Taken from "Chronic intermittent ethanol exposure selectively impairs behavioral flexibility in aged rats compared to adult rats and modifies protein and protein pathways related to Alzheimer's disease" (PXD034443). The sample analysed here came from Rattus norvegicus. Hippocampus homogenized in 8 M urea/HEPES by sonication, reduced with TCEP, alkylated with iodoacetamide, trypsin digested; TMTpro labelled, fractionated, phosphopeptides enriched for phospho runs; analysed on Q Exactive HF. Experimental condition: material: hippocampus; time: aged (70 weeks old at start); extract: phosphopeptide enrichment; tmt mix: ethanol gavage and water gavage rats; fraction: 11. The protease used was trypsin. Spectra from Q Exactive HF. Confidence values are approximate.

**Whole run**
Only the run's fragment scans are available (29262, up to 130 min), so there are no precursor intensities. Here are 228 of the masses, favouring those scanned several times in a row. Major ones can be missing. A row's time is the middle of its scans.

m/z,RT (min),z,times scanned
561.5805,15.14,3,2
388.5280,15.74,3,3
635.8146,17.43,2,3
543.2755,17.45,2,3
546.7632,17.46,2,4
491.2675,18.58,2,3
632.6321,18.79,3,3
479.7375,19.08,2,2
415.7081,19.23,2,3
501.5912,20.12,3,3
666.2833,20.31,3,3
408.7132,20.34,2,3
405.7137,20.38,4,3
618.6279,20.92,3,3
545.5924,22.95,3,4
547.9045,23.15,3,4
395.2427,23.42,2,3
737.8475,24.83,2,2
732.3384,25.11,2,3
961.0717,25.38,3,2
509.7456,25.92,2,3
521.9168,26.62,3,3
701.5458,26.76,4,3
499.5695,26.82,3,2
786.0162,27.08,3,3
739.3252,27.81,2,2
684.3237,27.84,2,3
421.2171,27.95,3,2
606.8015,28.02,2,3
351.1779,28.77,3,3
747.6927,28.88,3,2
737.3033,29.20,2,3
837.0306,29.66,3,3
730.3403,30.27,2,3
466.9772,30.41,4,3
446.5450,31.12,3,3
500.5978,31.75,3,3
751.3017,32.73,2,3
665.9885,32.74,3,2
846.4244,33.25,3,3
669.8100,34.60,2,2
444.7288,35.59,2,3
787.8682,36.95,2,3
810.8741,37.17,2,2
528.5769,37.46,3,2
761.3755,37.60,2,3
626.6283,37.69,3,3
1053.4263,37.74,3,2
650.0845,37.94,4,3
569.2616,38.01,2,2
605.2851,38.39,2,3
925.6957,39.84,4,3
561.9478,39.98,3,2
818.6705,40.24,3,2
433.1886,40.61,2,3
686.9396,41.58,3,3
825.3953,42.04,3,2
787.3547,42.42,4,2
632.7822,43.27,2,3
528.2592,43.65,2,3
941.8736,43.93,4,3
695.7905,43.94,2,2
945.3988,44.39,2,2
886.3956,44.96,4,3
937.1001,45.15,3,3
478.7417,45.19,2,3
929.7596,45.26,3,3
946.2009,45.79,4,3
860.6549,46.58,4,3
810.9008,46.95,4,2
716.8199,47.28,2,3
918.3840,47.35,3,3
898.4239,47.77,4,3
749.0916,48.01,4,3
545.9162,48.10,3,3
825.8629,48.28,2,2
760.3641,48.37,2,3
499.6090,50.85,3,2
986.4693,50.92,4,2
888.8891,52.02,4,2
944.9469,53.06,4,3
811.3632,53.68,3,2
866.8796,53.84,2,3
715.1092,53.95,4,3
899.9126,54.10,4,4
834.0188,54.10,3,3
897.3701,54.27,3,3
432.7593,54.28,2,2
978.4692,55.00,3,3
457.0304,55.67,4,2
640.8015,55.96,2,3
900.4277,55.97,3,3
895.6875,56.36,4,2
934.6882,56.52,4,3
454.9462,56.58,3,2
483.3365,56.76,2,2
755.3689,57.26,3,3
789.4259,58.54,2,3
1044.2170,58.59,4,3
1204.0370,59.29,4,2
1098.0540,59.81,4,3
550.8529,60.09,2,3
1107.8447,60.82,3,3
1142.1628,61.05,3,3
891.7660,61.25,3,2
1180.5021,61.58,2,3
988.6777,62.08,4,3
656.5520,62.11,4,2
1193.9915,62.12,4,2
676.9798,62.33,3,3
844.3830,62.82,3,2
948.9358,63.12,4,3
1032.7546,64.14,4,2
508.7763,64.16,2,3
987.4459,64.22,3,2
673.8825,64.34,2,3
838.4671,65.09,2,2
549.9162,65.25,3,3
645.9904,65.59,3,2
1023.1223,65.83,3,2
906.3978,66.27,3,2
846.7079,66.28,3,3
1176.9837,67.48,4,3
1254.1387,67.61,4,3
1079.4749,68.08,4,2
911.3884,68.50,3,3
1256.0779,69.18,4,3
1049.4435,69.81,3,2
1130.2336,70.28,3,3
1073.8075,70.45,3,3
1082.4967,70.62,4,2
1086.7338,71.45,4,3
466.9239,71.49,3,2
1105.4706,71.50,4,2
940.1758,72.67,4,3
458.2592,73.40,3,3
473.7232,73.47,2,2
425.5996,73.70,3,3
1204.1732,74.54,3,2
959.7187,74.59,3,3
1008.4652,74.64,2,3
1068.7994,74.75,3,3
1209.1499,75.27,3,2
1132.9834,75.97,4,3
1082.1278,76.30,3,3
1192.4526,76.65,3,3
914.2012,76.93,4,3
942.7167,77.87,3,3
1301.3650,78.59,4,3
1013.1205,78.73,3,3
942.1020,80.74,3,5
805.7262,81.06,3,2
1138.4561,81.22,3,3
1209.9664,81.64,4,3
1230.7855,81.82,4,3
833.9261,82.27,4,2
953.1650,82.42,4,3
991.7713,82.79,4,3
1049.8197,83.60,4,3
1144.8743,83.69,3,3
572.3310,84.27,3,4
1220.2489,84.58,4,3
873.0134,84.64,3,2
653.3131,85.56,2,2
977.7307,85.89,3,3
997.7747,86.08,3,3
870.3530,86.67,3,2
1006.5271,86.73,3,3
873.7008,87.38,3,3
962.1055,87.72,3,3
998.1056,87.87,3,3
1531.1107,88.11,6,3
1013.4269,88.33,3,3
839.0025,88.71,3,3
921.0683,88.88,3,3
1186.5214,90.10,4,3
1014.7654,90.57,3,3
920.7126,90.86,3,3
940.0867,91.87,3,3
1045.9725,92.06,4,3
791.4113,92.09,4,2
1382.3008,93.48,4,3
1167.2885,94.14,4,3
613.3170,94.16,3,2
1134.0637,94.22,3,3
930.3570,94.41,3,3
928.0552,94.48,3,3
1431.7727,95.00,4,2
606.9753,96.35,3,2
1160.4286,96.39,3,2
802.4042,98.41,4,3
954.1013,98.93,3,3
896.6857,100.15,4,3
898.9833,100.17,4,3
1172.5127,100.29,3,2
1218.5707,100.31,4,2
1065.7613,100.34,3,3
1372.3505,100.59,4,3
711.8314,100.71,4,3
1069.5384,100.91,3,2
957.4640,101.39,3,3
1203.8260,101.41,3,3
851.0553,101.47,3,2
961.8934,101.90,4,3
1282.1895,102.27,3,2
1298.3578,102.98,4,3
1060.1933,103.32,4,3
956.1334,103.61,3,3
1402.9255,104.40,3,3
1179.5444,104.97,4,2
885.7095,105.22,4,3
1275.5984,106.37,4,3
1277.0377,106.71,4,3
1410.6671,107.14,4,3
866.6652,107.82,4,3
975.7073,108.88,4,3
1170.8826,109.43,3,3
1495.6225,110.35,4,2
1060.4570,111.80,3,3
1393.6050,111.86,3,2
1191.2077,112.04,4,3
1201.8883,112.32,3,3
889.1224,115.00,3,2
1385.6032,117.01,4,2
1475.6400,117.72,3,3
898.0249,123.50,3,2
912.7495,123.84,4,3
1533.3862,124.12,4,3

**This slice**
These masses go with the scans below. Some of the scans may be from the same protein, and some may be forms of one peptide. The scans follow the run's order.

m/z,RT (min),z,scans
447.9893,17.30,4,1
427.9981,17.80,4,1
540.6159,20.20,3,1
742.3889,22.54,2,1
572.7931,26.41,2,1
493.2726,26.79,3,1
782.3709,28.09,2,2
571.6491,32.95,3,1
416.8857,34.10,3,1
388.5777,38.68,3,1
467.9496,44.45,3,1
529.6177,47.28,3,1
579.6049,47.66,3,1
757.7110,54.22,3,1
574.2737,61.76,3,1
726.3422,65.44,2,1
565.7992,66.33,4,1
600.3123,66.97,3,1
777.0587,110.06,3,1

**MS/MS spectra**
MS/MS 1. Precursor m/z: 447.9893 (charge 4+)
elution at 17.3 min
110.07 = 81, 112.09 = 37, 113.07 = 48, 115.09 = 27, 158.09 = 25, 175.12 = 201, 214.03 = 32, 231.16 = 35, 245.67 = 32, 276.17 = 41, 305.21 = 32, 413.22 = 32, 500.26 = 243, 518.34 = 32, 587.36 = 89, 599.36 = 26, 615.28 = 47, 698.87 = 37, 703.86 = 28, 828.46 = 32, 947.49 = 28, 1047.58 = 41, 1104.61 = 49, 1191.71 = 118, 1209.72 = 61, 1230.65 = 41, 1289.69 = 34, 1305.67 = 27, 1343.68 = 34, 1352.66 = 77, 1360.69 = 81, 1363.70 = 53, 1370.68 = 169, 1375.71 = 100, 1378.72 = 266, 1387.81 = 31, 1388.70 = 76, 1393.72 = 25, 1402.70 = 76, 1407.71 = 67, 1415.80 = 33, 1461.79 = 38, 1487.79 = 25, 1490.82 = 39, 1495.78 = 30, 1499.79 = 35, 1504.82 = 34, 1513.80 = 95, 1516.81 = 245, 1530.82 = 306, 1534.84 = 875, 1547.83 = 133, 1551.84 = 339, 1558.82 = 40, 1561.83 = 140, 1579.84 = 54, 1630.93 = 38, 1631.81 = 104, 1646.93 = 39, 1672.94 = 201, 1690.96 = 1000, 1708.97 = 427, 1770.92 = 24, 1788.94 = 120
Ion assignments: 500.26 -> y4; 175.12 -> y1; 1788.94 -> precursor; 1191.71 -> b6-H3PO4; 587.36 -> b3-H3PO4; 110.07 -> imm(H); 1104.61 -> y7; 615.28 -> y5; 276.17 -> y2; 1230.65 -> y9-H3PO4; 1047.58 -> y6; 112.09 -> imm(R-NH3); 231.16 -> b1^2+; 1289.69 -> b6; 1415.80 -> b8-H3PO4; 305.21 -> whole tag; 413.22 -> y3; 518.34 -> b2; 158.09 -> y1-NH3
Peptide matches:
1. [TMTpro]-RGS[Phospho]GK[TMTpro]DSHTR (prob. 99%)

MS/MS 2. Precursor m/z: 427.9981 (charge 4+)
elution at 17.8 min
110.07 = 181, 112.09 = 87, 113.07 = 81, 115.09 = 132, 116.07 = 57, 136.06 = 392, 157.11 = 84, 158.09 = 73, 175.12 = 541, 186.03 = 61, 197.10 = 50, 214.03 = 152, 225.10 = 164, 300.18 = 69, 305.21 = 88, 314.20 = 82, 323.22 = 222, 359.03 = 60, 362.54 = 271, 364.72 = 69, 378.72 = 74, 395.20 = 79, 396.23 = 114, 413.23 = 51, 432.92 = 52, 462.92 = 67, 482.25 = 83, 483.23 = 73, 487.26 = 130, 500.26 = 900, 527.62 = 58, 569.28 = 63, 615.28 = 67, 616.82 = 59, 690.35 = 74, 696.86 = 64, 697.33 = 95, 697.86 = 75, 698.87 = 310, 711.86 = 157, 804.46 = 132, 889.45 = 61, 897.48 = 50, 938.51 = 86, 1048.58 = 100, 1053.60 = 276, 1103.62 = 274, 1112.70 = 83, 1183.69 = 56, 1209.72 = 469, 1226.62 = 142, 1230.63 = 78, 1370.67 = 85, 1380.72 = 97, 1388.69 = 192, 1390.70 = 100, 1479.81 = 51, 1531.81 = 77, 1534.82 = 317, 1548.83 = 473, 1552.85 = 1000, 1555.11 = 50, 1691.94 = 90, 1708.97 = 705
Compared with scan 1, this peptide measures about 79.96 Da lighter. Recurring here: that scan's y1, y3, y4 and y5. Moved by the same mass: that scan's b6 to 1209.72.
Ion assignments: 500.26 -> y4; 1708.97 -> precursor; 175.12 -> y1; 1209.72 -> b6; 110.07 -> imm(H); 305.21 -> whole tag; 112.09 -> imm(R-NH3); 157.11 -> y1-H2O; 482.25 -> y4-H2O; 158.09 -> y1-NH3; 483.23 -> y4-NH3; 615.28 -> y5; 432.92 -> b7^3+; 413.23 -> y3
Peptide matches:
1. [TMTpro]-RGSGK[TMTpro]DSHTR (prob. 90%)

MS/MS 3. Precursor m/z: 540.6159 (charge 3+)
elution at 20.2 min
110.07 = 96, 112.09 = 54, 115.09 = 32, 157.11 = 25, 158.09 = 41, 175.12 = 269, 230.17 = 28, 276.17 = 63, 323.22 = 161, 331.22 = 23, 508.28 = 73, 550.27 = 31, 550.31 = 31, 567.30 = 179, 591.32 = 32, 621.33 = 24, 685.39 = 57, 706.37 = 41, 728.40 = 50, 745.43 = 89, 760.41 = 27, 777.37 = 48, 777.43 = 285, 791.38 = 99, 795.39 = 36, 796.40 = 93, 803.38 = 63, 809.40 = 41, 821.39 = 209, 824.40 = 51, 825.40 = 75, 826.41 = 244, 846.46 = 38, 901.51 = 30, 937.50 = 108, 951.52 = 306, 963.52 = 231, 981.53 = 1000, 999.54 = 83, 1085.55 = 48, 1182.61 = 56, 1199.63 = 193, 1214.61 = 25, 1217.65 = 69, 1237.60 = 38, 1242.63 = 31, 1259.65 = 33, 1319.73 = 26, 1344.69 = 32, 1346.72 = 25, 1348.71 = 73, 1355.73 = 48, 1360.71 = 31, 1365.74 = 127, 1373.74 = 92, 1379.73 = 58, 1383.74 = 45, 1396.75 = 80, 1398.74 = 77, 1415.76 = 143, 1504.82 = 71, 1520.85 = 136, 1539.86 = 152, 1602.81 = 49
Ion assignments: 777.43 -> y7; 175.12 -> y1; 567.30 -> y5; 110.07 -> imm(H); 745.43 -> b4-H3PO4; 825.40 -> b4-H2O; 112.09 -> imm(R-NH3); 158.09 -> y1-NH3; 846.46 -> y8-H3PO4; 550.27 -> y5-NH3; 760.41 -> y7-NH3; 157.11 -> y1-H2O
Peptide matches:
1. [TMTpro]-QSRS[Phospho]PLPSHAR (prob. 80%)
2. [TMTpro]-QS[Phospho]RSPLPSHAR (prob. 10%)
Too few site-determining ions to place the modification firmly.

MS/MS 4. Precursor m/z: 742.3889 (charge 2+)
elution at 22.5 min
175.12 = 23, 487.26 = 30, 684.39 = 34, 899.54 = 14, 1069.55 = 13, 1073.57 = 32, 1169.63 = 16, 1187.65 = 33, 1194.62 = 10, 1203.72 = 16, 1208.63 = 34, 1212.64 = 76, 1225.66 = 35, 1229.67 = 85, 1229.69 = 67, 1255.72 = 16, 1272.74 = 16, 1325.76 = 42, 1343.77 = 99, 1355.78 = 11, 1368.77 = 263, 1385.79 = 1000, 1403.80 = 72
Ion assignments: 487.26 -> y4; 175.12 -> y1; 1203.72 -> y7; 1272.74 -> y8-H3PO4; 899.54 -> b5-H3PO4
Peptide matches:
1. [Acetyl]-AS[Phospho]QK[TMTpro]RPSQR (prob. 90%)

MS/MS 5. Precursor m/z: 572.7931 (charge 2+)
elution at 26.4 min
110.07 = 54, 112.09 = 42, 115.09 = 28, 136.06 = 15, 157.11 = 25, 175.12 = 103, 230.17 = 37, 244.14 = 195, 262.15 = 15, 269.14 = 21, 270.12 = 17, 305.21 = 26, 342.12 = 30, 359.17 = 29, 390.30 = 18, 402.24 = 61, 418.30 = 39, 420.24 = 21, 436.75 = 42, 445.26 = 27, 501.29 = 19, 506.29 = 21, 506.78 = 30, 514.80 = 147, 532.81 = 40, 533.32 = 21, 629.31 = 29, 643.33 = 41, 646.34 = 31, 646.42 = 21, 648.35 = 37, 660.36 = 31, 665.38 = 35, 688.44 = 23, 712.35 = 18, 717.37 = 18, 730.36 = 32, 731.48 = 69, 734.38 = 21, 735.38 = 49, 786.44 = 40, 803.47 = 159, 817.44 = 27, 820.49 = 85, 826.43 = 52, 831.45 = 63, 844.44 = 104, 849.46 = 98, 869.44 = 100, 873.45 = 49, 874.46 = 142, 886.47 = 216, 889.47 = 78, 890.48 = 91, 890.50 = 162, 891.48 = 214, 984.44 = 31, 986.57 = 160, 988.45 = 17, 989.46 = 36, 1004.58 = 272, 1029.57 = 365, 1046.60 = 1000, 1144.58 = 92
Ion assignments: 244.14 -> y2-H3PO4; 803.47 -> b5; 175.12 -> y1; 1144.58 -> precursor; 402.24 -> b5^2+; 112.09 -> imm(R-NH3); 436.75 -> b6-H3PO4^2+; 786.44 -> b5-NH3; 418.30 -> b1; 342.12 -> y2; 629.31 -> y6-H3PO4; 359.17 -> y3-H3PO4; 305.21 -> whole tag; 157.11 -> y1-H2O; 688.44 -> b4; 390.30 -> a1
Peptide matches:
1. [TMTpro]-LGGRDS[Phospho]R (prob. 90%)

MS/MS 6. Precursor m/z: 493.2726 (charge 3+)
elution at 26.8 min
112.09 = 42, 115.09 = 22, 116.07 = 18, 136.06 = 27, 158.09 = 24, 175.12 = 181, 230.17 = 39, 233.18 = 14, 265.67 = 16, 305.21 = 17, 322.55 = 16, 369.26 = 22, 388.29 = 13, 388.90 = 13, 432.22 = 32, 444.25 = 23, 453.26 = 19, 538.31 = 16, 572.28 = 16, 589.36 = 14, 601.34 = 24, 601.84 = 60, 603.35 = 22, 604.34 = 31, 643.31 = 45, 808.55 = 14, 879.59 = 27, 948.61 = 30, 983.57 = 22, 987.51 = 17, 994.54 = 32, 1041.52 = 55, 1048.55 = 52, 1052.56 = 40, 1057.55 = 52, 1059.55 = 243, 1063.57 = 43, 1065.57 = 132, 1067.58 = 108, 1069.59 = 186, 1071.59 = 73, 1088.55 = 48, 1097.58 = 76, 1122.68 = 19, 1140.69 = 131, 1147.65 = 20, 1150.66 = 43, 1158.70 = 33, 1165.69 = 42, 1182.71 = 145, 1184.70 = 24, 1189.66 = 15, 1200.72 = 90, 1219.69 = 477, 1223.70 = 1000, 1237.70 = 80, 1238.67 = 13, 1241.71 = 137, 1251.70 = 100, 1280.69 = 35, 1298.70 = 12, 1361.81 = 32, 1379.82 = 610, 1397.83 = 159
Ion assignments: 175.12 -> y1; 643.31 -> y6-H3PO4; 112.09 -> imm(R-NH3); 432.22 -> y3; 948.61 -> b4-H3PO4; 879.59 -> b3; 158.09 -> y1-NH3; 369.26 -> b1^2+; 603.35 -> b6-H3PO4^2+; 305.21 -> whole tag; 572.28 -> y5-H3PO4; 808.55 -> b2
Peptide matches:
1. [TMTpro]-K[TMTpro]AAS[Phospho]QER (prob. 70%)

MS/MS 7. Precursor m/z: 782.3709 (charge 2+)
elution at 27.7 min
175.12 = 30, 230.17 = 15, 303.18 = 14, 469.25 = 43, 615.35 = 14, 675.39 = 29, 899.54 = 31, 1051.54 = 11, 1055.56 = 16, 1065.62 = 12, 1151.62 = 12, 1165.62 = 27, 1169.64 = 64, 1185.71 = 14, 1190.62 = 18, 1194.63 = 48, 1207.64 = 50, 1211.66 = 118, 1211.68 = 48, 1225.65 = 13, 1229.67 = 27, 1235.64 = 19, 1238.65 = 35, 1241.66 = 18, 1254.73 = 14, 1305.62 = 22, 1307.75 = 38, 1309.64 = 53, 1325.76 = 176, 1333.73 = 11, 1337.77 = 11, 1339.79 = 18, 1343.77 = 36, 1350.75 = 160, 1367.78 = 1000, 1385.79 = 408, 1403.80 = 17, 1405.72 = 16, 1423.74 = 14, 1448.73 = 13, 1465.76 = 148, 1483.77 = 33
Ion assignments: 469.25 -> y4-H3PO4; 899.54 -> b5-H3PO4; 175.12 -> y1; 1185.71 -> y7-H3PO4; 303.18 -> y2
Peptide matches:
1. [Acetyl]-AS[Phospho]QK[TMTpro]RPS[Phospho]QR (prob. 90%)

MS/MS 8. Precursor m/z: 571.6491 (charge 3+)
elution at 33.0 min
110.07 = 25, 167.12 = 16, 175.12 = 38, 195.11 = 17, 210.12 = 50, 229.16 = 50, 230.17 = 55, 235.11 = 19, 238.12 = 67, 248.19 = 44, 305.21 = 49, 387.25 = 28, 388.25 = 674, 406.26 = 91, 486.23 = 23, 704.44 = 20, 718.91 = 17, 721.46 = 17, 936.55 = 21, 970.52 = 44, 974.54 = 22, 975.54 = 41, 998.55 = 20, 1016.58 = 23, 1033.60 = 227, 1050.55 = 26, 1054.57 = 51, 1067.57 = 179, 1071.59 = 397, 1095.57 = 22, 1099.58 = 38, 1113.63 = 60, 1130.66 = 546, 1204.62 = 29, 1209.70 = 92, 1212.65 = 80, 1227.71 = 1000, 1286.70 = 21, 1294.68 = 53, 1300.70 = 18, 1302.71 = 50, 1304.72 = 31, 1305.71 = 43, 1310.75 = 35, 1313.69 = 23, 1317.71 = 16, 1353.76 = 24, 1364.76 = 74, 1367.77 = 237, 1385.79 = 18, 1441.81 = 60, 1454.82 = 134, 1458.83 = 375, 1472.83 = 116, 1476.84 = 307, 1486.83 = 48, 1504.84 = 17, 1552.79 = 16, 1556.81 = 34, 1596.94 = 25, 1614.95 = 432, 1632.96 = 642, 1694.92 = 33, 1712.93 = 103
Ion assignments: 1227.71 -> y9; 1130.66 -> y8; 1033.60 -> y7; 1712.93 -> precursor; 1209.70 -> y9-H2O; 1113.63 -> y8-NH3; 305.21 -> whole tag; 175.12 -> y1; 486.23 -> b1; 1016.58 -> y7-NH3; 936.55 -> y6; 704.44 -> y4-NH3; 721.46 -> y4
Peptide matches:
1. [TMTpro]-T[Phospho]PPPSQGK[TMTpro]GR (prob. 99%)

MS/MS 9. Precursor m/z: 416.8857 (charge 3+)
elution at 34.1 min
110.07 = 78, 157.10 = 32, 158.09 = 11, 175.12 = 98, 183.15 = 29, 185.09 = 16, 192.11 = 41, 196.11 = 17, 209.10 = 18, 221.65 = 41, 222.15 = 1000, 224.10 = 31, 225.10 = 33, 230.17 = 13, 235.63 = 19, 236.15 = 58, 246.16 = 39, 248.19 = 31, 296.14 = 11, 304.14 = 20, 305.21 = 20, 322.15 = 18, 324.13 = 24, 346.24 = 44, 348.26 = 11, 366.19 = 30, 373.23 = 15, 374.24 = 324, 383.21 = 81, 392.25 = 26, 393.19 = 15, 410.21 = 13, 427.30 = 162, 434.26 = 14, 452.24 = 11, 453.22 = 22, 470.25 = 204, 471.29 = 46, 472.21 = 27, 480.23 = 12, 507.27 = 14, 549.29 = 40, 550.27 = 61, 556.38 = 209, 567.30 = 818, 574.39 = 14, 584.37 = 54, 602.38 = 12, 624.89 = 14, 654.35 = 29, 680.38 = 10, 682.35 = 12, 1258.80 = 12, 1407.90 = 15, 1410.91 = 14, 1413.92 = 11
Ion assignments: 567.30 -> y5; 470.25 -> y4; 175.12 -> y1; 383.21 -> y3; 110.07 -> imm(H); 550.27 -> y5-NH3; 584.37 -> b3-H3PO4; 471.29 -> b2-H3PO4; 192.11 -> y3^2+; 549.29 -> y5-H2O; 246.16 -> y2; 225.10 -> internal SH; 157.10 -> internal PS-CO; 366.19 -> y3-NH3; 654.35 -> a3; 472.21 -> b1; 453.22 -> y4-NH3; 304.14 -> internal PSH-H2O; 305.21 -> whole tag; 235.63 -> y4^2+; 209.10 -> internal HA; 322.15 -> internal PSH; 185.09 -> internal PS; 393.19 -> internal PSHA; 682.35 -> b3; 296.14 -> internal SHA; 158.09 -> y1-NH3; 452.24 -> y4-H2O; 680.38 -> y6
Peptide matches:
1. [TMTpro]-S[Phospho]PLPSHAR (prob. 99%)

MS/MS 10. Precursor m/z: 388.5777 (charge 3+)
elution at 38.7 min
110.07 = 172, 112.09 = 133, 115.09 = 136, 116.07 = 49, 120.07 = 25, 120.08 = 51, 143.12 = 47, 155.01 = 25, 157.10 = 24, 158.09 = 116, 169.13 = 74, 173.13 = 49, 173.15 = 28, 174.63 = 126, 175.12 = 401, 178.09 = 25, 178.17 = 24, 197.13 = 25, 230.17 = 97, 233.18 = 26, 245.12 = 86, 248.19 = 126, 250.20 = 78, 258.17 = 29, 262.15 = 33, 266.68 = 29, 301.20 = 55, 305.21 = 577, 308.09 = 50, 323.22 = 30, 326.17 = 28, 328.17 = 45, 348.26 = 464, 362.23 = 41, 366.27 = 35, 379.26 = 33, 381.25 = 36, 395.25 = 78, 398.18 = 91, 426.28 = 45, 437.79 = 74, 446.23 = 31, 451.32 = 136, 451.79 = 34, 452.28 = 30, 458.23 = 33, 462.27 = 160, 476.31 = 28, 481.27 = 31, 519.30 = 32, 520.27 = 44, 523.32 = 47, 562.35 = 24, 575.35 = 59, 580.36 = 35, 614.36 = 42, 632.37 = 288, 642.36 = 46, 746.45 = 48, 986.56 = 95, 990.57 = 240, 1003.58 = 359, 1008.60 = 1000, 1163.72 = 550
Ion assignments: 305.21 -> whole tag; 1163.72 -> precursor; 175.12 -> y1; 632.37 -> y6; 462.27 -> y4; 112.09 -> imm(R-NH3); 158.09 -> y1-NH3; 245.12 -> y2-NH3; 395.25 -> b5^2+; 575.35 -> y5; 614.36 -> y6-H2O; 362.23 -> b1; 451.79 -> b6^2+; 262.15 -> y2; 266.68 -> b2^2+; 258.17 -> b2-NH3^2+
Peptide matches:
1. [TMTpro]-GR[Methyl]GLSLSR (prob. 90%)

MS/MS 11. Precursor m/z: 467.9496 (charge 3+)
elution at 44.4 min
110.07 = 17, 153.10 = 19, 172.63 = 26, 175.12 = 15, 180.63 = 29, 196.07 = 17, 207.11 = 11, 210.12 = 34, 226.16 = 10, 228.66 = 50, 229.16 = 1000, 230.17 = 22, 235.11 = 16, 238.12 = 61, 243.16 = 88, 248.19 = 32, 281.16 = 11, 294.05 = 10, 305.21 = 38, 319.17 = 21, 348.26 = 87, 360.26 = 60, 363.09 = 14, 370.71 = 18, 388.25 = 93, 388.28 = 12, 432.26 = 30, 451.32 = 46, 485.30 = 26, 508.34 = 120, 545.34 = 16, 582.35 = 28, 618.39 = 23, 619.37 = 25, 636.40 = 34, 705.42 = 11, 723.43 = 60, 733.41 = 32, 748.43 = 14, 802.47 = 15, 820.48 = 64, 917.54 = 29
Ion assignments: 508.34 -> y2; 388.25 -> b1; 820.48 -> y5; 723.43 -> y4; 360.26 -> a1; 451.32 -> y1; 305.21 -> whole tag; 636.40 -> y3; 917.54 -> y6; 582.35 -> b3; 485.30 -> b2; 619.37 -> y3-NH3; 618.39 -> y3-H2O; 802.47 -> y5-H2O; 748.43 -> b5-H2O; 705.42 -> y4-H2O; 226.16 -> y1^2+
Peptide matches:
1. [TMTpro]-T[Dehydrated]PPPSQGK[TMTpro] (prob. 90%)

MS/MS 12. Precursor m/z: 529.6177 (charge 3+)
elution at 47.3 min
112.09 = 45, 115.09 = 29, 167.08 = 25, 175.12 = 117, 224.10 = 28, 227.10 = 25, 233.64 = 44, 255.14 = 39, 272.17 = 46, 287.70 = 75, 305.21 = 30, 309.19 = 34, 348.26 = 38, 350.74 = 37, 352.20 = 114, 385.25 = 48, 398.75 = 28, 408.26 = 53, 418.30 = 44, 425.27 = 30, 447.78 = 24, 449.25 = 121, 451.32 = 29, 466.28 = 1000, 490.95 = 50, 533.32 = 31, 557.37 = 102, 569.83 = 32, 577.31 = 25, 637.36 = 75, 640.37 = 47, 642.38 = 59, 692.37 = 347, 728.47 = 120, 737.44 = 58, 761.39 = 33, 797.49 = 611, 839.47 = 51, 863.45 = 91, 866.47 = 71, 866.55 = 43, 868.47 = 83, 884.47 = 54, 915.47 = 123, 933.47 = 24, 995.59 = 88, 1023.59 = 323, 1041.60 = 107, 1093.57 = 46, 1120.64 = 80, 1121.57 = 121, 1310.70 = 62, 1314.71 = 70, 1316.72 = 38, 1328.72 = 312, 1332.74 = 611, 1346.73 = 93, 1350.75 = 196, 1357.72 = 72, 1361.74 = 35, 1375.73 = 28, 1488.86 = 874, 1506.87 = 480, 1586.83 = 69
Ion assignments: 466.28 -> y4; 797.49 -> b5-H3PO4; 692.37 -> y6; 1023.59 -> b7-H3PO4; 915.47 -> y9-H3PO4; 1121.57 -> b7; 449.25 -> y4-NH3; 728.47 -> b4; 175.12 -> y1; 352.20 -> y3-NH3; 557.37 -> b2-NH3; 1120.64 -> b8-H3PO4; 287.70 -> b2^2+; 1586.83 -> precursor; 272.17 -> y2; 1093.57 -> a7; 112.09 -> imm(R-NH3); 418.30 -> b1; 233.64 -> y4^2+; 255.14 -> y2-NH3; 761.39 -> y7-H3PO4; 305.21 -> whole tag; 577.31 -> y5-H2O; 227.10 -> internal PE; 447.78 -> b6-H3PO4^2+
Peptide matches:
1. [TMTpro]-LRPGS[Phospho]PEPPPR (prob. 99%)

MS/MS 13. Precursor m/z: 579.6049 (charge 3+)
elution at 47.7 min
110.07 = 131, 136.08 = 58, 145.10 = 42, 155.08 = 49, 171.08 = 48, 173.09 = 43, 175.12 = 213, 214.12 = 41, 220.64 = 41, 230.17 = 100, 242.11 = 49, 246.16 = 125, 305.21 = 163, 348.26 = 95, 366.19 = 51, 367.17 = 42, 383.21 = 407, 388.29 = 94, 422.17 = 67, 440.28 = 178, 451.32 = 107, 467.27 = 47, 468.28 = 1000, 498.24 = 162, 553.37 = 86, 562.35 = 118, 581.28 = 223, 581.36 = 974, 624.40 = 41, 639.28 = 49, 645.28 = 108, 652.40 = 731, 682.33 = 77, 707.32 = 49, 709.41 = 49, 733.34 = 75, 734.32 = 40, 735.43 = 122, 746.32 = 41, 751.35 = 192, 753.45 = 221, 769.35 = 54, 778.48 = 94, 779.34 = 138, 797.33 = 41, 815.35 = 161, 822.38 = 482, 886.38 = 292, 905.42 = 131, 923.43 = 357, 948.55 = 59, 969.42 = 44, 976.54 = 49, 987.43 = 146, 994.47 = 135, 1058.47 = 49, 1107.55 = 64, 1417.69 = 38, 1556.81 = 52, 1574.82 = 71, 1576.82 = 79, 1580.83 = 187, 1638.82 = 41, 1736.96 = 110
Ion assignments: 468.28 -> b1; 581.36 -> b2; 652.40 -> b3; 383.21 -> y3; 886.38 -> y8-H3PO4; 581.28 -> y5-CH4SO; 753.45 -> b4; 175.12 -> y1; 440.28 -> a1; 305.21 -> whole tag; 498.24 -> y4; 815.35 -> y7-H3PO4; 987.43 -> y9-H3PO4; 110.07 -> imm(H); 246.16 -> y2; 735.43 -> b4-H2O; 645.28 -> y5; 553.37 -> a2; 682.33 -> y6-CH4SO; 136.08 -> imm(Y); 366.19 -> y3-NH3; 1058.47 -> y10-H3PO4; 155.08 -> internal AT-H2O; 173.09 -> internal AT; 145.10 -> internal AT-CO; 746.32 -> y6; 624.40 -> a3
Peptide matches:
1. [TMTpro]-YLATAS[Phospho]TM[Oxidation]DHAR (prob. 95%)

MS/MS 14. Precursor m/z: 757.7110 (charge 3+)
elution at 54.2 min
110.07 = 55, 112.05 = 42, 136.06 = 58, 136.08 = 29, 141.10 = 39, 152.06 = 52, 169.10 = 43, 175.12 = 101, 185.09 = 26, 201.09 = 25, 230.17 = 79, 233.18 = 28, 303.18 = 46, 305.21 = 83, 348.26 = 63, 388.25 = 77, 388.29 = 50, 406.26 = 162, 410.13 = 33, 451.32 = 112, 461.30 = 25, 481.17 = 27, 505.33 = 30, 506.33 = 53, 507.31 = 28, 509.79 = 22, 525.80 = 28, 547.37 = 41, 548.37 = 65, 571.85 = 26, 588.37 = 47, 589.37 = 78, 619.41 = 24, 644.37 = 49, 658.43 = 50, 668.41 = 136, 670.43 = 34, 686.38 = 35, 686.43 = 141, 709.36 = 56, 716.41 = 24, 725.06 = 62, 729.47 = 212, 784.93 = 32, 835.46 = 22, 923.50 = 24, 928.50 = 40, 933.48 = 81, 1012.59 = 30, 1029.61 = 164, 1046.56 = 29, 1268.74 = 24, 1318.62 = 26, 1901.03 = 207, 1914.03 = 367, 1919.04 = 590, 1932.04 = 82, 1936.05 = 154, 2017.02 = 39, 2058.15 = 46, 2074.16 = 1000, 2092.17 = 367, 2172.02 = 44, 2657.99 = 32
Ion assignments: 1029.61 -> y6-H3PO4; 406.26 -> b1; 175.12 -> y1; 305.21 -> whole tag; 933.48 -> b6-H3PO4; 110.07 -> imm(H); 644.37 -> b3; 303.18 -> y2; 1046.56 -> b7-H3PO4; 136.08 -> imm(Y); 507.31 -> b2; 571.85 -> y7-H3PO4^2+
Peptide matches:
1. [TMTpro]-TTHYGS[Phospho]LPQK[TMTpro]S[Phospho]QR (prob. 90%)

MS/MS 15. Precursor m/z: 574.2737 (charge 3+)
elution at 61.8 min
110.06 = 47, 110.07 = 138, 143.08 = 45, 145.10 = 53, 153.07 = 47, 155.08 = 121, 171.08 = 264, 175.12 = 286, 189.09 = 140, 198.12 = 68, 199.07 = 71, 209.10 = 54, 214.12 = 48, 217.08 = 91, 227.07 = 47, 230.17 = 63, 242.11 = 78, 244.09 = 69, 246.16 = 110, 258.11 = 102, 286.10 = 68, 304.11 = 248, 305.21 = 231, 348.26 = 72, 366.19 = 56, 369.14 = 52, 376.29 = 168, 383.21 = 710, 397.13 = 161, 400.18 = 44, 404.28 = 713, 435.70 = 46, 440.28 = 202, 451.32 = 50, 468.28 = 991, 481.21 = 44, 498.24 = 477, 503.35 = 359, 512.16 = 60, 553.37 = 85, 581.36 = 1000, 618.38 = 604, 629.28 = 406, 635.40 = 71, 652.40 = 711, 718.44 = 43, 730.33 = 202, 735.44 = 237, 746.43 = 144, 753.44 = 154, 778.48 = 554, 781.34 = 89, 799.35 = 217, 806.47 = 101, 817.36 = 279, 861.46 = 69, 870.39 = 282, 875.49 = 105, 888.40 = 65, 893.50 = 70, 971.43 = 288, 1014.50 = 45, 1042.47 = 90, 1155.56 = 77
Against scan 13, this peptide measures about 15.99 Da lighter. Shared peaks include scan 13's b1, b2, b3, b4, y1, y2, y3 and y4. Shifted by that mass: scan 13's y5 to 629.28, y6 to 730.33.
Ion assignments: 581.36 -> b2; 468.28 -> b1; 652.40 -> b3; 383.21 -> y3; 498.24 -> y4; 629.28 -> y5; 971.43 -> y9-H3PO4; 175.12 -> y1; 870.39 -> y8-H3PO4; 735.44 -> b4-H2O; 305.21 -> whole tag; 799.35 -> y7-H3PO4; 730.33 -> y6; 440.28 -> a1; 753.44 -> b4; 110.07 -> imm(H); 246.16 -> y2; 806.47 -> b5-H2O; 1042.47 -> y10-H3PO4; 553.37 -> a2; 1155.56 -> y11-H3PO4; 893.50 -> b6-H3PO4; 366.19 -> y3-NH3; 209.10 -> internal HA; 435.70 -> y8-H3PO4^2+; 481.21 -> y4-NH3; 400.18 -> y7-H3PO4^2+
Peptide matches:
1. [TMTpro]-YLATAS[Phospho]TMDHAR (prob. 98%)

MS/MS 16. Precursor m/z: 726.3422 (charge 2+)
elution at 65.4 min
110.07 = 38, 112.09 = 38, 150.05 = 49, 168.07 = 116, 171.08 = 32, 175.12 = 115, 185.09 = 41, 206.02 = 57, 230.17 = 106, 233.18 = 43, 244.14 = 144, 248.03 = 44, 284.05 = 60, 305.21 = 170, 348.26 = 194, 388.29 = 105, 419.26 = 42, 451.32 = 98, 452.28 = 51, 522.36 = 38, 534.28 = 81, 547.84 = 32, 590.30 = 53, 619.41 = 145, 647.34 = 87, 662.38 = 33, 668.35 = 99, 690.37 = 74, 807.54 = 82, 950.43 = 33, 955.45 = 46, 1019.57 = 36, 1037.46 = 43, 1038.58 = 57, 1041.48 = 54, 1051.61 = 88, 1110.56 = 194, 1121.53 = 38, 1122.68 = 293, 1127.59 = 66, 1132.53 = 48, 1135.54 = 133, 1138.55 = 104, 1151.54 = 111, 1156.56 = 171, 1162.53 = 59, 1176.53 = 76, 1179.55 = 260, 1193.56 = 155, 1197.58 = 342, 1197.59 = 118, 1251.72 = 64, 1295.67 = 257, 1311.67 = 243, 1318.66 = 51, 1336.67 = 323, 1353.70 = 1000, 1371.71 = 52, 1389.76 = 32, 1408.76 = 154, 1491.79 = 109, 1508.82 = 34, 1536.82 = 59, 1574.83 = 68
Ion assignments: 1110.56 -> b7; 305.21 -> whole tag; 244.14 -> y2-H3PO4; 175.12 -> y1; 590.30 -> b8-H3PO4^2+; 452.28 -> b1; 112.09 -> imm(R-NH3)
Peptide matches:
1. [TMTpro]-FSWGGRDS[Phospho]R (prob. 90%)

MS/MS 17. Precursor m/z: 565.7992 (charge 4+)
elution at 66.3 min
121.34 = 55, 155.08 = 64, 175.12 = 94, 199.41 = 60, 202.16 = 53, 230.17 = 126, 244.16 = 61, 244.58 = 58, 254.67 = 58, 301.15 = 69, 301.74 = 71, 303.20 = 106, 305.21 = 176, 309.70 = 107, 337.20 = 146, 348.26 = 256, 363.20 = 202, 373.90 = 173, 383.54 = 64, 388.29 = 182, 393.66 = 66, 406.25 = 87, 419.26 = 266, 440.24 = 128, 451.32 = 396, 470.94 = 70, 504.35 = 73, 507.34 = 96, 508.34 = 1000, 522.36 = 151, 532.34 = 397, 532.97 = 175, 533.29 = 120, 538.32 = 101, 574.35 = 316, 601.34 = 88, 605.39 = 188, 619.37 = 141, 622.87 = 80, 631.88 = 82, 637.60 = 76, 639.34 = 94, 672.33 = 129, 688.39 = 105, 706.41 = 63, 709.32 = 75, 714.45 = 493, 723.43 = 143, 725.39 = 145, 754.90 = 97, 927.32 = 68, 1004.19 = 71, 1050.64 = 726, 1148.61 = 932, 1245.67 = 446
Relative to scan 11, the neutral mass is about 858.34 Da heavier. The peaks in common include that scan's y1, y2 and y4.
Ion assignments: 508.34 -> y2; 1148.61 -> b7-H3PO4; 714.45 -> b4-H3PO4; 1245.67 -> b8-H3PO4; 532.34 -> b2; 451.32 -> y1; 419.26 -> b1; 305.21 -> whole tag; 723.43 -> y4; 619.37 -> y3-NH3; 672.33 -> b8^2+; 533.29 -> b6^2+; 504.35 -> a2; 706.41 -> y4-NH3; 254.67 -> y2^2+
Peptide matches:
1. [TMTpro]-NIVT[Phospho]PRT[Phospho]PPPSQGK[TMTpro] (prob. 99%)

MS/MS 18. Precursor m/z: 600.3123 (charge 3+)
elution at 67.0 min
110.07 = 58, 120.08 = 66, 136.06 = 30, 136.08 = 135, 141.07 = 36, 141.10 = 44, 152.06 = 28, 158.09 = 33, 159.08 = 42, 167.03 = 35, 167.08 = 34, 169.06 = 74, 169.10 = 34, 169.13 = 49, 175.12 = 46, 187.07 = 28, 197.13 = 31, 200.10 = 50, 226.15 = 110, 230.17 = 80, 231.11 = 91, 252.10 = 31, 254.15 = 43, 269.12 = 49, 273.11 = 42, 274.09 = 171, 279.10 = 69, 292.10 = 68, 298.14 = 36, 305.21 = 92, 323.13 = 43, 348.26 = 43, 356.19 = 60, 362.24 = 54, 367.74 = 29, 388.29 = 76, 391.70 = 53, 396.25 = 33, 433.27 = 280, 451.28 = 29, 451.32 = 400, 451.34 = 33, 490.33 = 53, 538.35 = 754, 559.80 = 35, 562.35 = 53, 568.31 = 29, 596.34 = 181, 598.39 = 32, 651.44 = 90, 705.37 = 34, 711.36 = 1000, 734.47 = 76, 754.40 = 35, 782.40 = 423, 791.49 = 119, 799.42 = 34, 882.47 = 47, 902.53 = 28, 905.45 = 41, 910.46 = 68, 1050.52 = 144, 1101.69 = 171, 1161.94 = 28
Ion assignments: 711.36 -> b4; 538.35 -> y2; 782.40 -> b5; 451.32 -> y1; 433.27 -> b2; 596.34 -> b3; 1050.52 -> b8-H3PO4; 136.08 -> imm(Y); 791.49 -> y5-H3PO4; 305.21 -> whole tag; 651.44 -> y3; 734.47 -> y4-H3PO4; 279.10 -> internal YD; 910.46 -> b6; 362.24 -> b1; 200.10 -> internal AQ; 882.47 -> a6; 159.08 -> internal DA-CO; 754.40 -> a5; 396.25 -> y5-H3PO4^2+; 367.74 -> y4-H3PO4^2+; 187.07 -> internal DA
Peptide matches:
1. [TMTpro]-GAYDAQGT[Phospho]LSK[TMTpro] (prob. 99%)

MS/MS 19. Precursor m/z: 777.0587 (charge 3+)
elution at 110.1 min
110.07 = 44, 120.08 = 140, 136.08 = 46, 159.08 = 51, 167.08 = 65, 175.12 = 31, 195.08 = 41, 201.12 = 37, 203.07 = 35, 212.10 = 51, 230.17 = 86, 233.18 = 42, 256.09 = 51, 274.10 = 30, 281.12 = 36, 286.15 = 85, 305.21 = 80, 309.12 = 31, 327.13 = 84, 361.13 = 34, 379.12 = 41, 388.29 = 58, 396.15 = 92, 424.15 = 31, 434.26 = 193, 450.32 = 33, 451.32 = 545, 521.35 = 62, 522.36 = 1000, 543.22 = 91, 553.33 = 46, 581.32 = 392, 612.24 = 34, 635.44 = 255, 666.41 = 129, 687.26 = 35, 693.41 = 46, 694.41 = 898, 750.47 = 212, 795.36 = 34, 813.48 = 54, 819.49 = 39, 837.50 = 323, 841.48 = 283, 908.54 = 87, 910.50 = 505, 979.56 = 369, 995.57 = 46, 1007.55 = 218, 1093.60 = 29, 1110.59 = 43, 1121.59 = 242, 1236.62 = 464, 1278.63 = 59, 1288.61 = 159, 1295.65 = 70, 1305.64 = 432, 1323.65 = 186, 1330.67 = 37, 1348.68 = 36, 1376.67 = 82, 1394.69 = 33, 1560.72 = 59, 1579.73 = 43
Ion assignments: 522.36 -> y2; 694.41 -> b3; 451.32 -> y1; 910.50 -> b5-H3PO4; 1236.62 -> b8-H3PO4; 581.32 -> b2; 837.50 -> y5; 841.48 -> b4; 635.44 -> y3; 1121.59 -> b7-H3PO4; 1007.55 -> b6-H3PO4; 750.47 -> y4; 434.26 -> b1; 1323.65 -> b9-H3PO4; 120.08 -> imm(F); 666.41 -> a3; 908.54 -> y6; 327.13 -> internal PND; 305.21 -> whole tag; 813.48 -> a4; 159.08 -> internal SA; 256.09 -> internal DSA-H2O; 212.10 -> internal PN; 995.57 -> y7; 553.33 -> a2; 1110.59 -> y8; 819.49 -> y5-H2O; 203.07 -> internal DS; 361.13 -> internal DSAS; 1394.69 -> b10-H3PO4; 274.10 -> internal DSA
Peptide matches:
1. [TMTpro]-EFLFS[Phospho]PNDSASDIAK[TMTpro] (prob. 99%)

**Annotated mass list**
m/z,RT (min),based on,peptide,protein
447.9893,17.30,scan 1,[TMTpro]-RGS[Phospho]GK[TMTpro]DSHTR,a variant or close relative of Mbp
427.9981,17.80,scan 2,[TMTpro]-RGSGK[TMTpro]DSHTR,a variant or close relative of Mbp
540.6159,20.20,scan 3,[TMTpro]-QSRS[Phospho]PLPSHAR (site uncertain),Mbp
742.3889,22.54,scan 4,[Acetyl]-AS[Phospho]QK[TMTpro]RPSQR,Mbp
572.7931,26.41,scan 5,[TMTpro]-LGGRDS[Phospho]R,Mbp
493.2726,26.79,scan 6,[TMTpro]-K[TMTpro]AAS[Phospho]QER (uncertain),"Ddn, if the peptide is right"
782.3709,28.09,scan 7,[Acetyl]-AS[Phospho]QK[TMTpro]RPS[Phospho]QR,Mbp
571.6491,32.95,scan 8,[TMTpro]-T[Phospho]PPPSQGK[TMTpro]GR,Mbp
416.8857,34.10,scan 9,[TMTpro]-S[Phospho]PLPSHAR,Mbp
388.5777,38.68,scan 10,[TMTpro]-GR[Methyl]GLSLSR,Mbp
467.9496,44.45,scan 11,[TMTpro]-T[Dehydrated]PPPSQGK[TMTpro],Mbp
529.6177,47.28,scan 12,[TMTpro]-LRPGS[Phospho]PEPPPR,Ddn
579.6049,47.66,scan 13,[TMTpro]-YLATAS[Phospho]TM[Oxidation]DHAR,Mbp
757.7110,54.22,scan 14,[TMTpro]-TTHYGS[Phospho]LPQK[TMTpro]S[Phospho]QR,Mbp
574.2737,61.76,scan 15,[TMTpro]-YLATAS[Phospho]TMDHAR,Mbp
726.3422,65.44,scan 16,[TMTpro]-FSWGGRDS[Phospho]R,a variant or close relative of Mbp
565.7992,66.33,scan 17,[TMTpro]-NIVT[Phospho]PRT[Phospho]PPPSQGK[TMTpro],Mbp
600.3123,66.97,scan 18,[TMTpro]-GAYDAQGT[Phospho]LSK[TMTpro],Mbp
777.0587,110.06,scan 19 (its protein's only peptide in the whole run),[TMTpro]-EFLFS[Phospho]PNDSASDIAK[TMTpro],Ubl3 (rests on one peptide)

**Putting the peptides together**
- Scans 1, 2, 3, 4, 5, 7, 8, 9, 10, 11, 13, 14, 15, 16, 17 and 18: 13 peptides of Myelin basic protein (Mbp, P02688) or of its close relatives.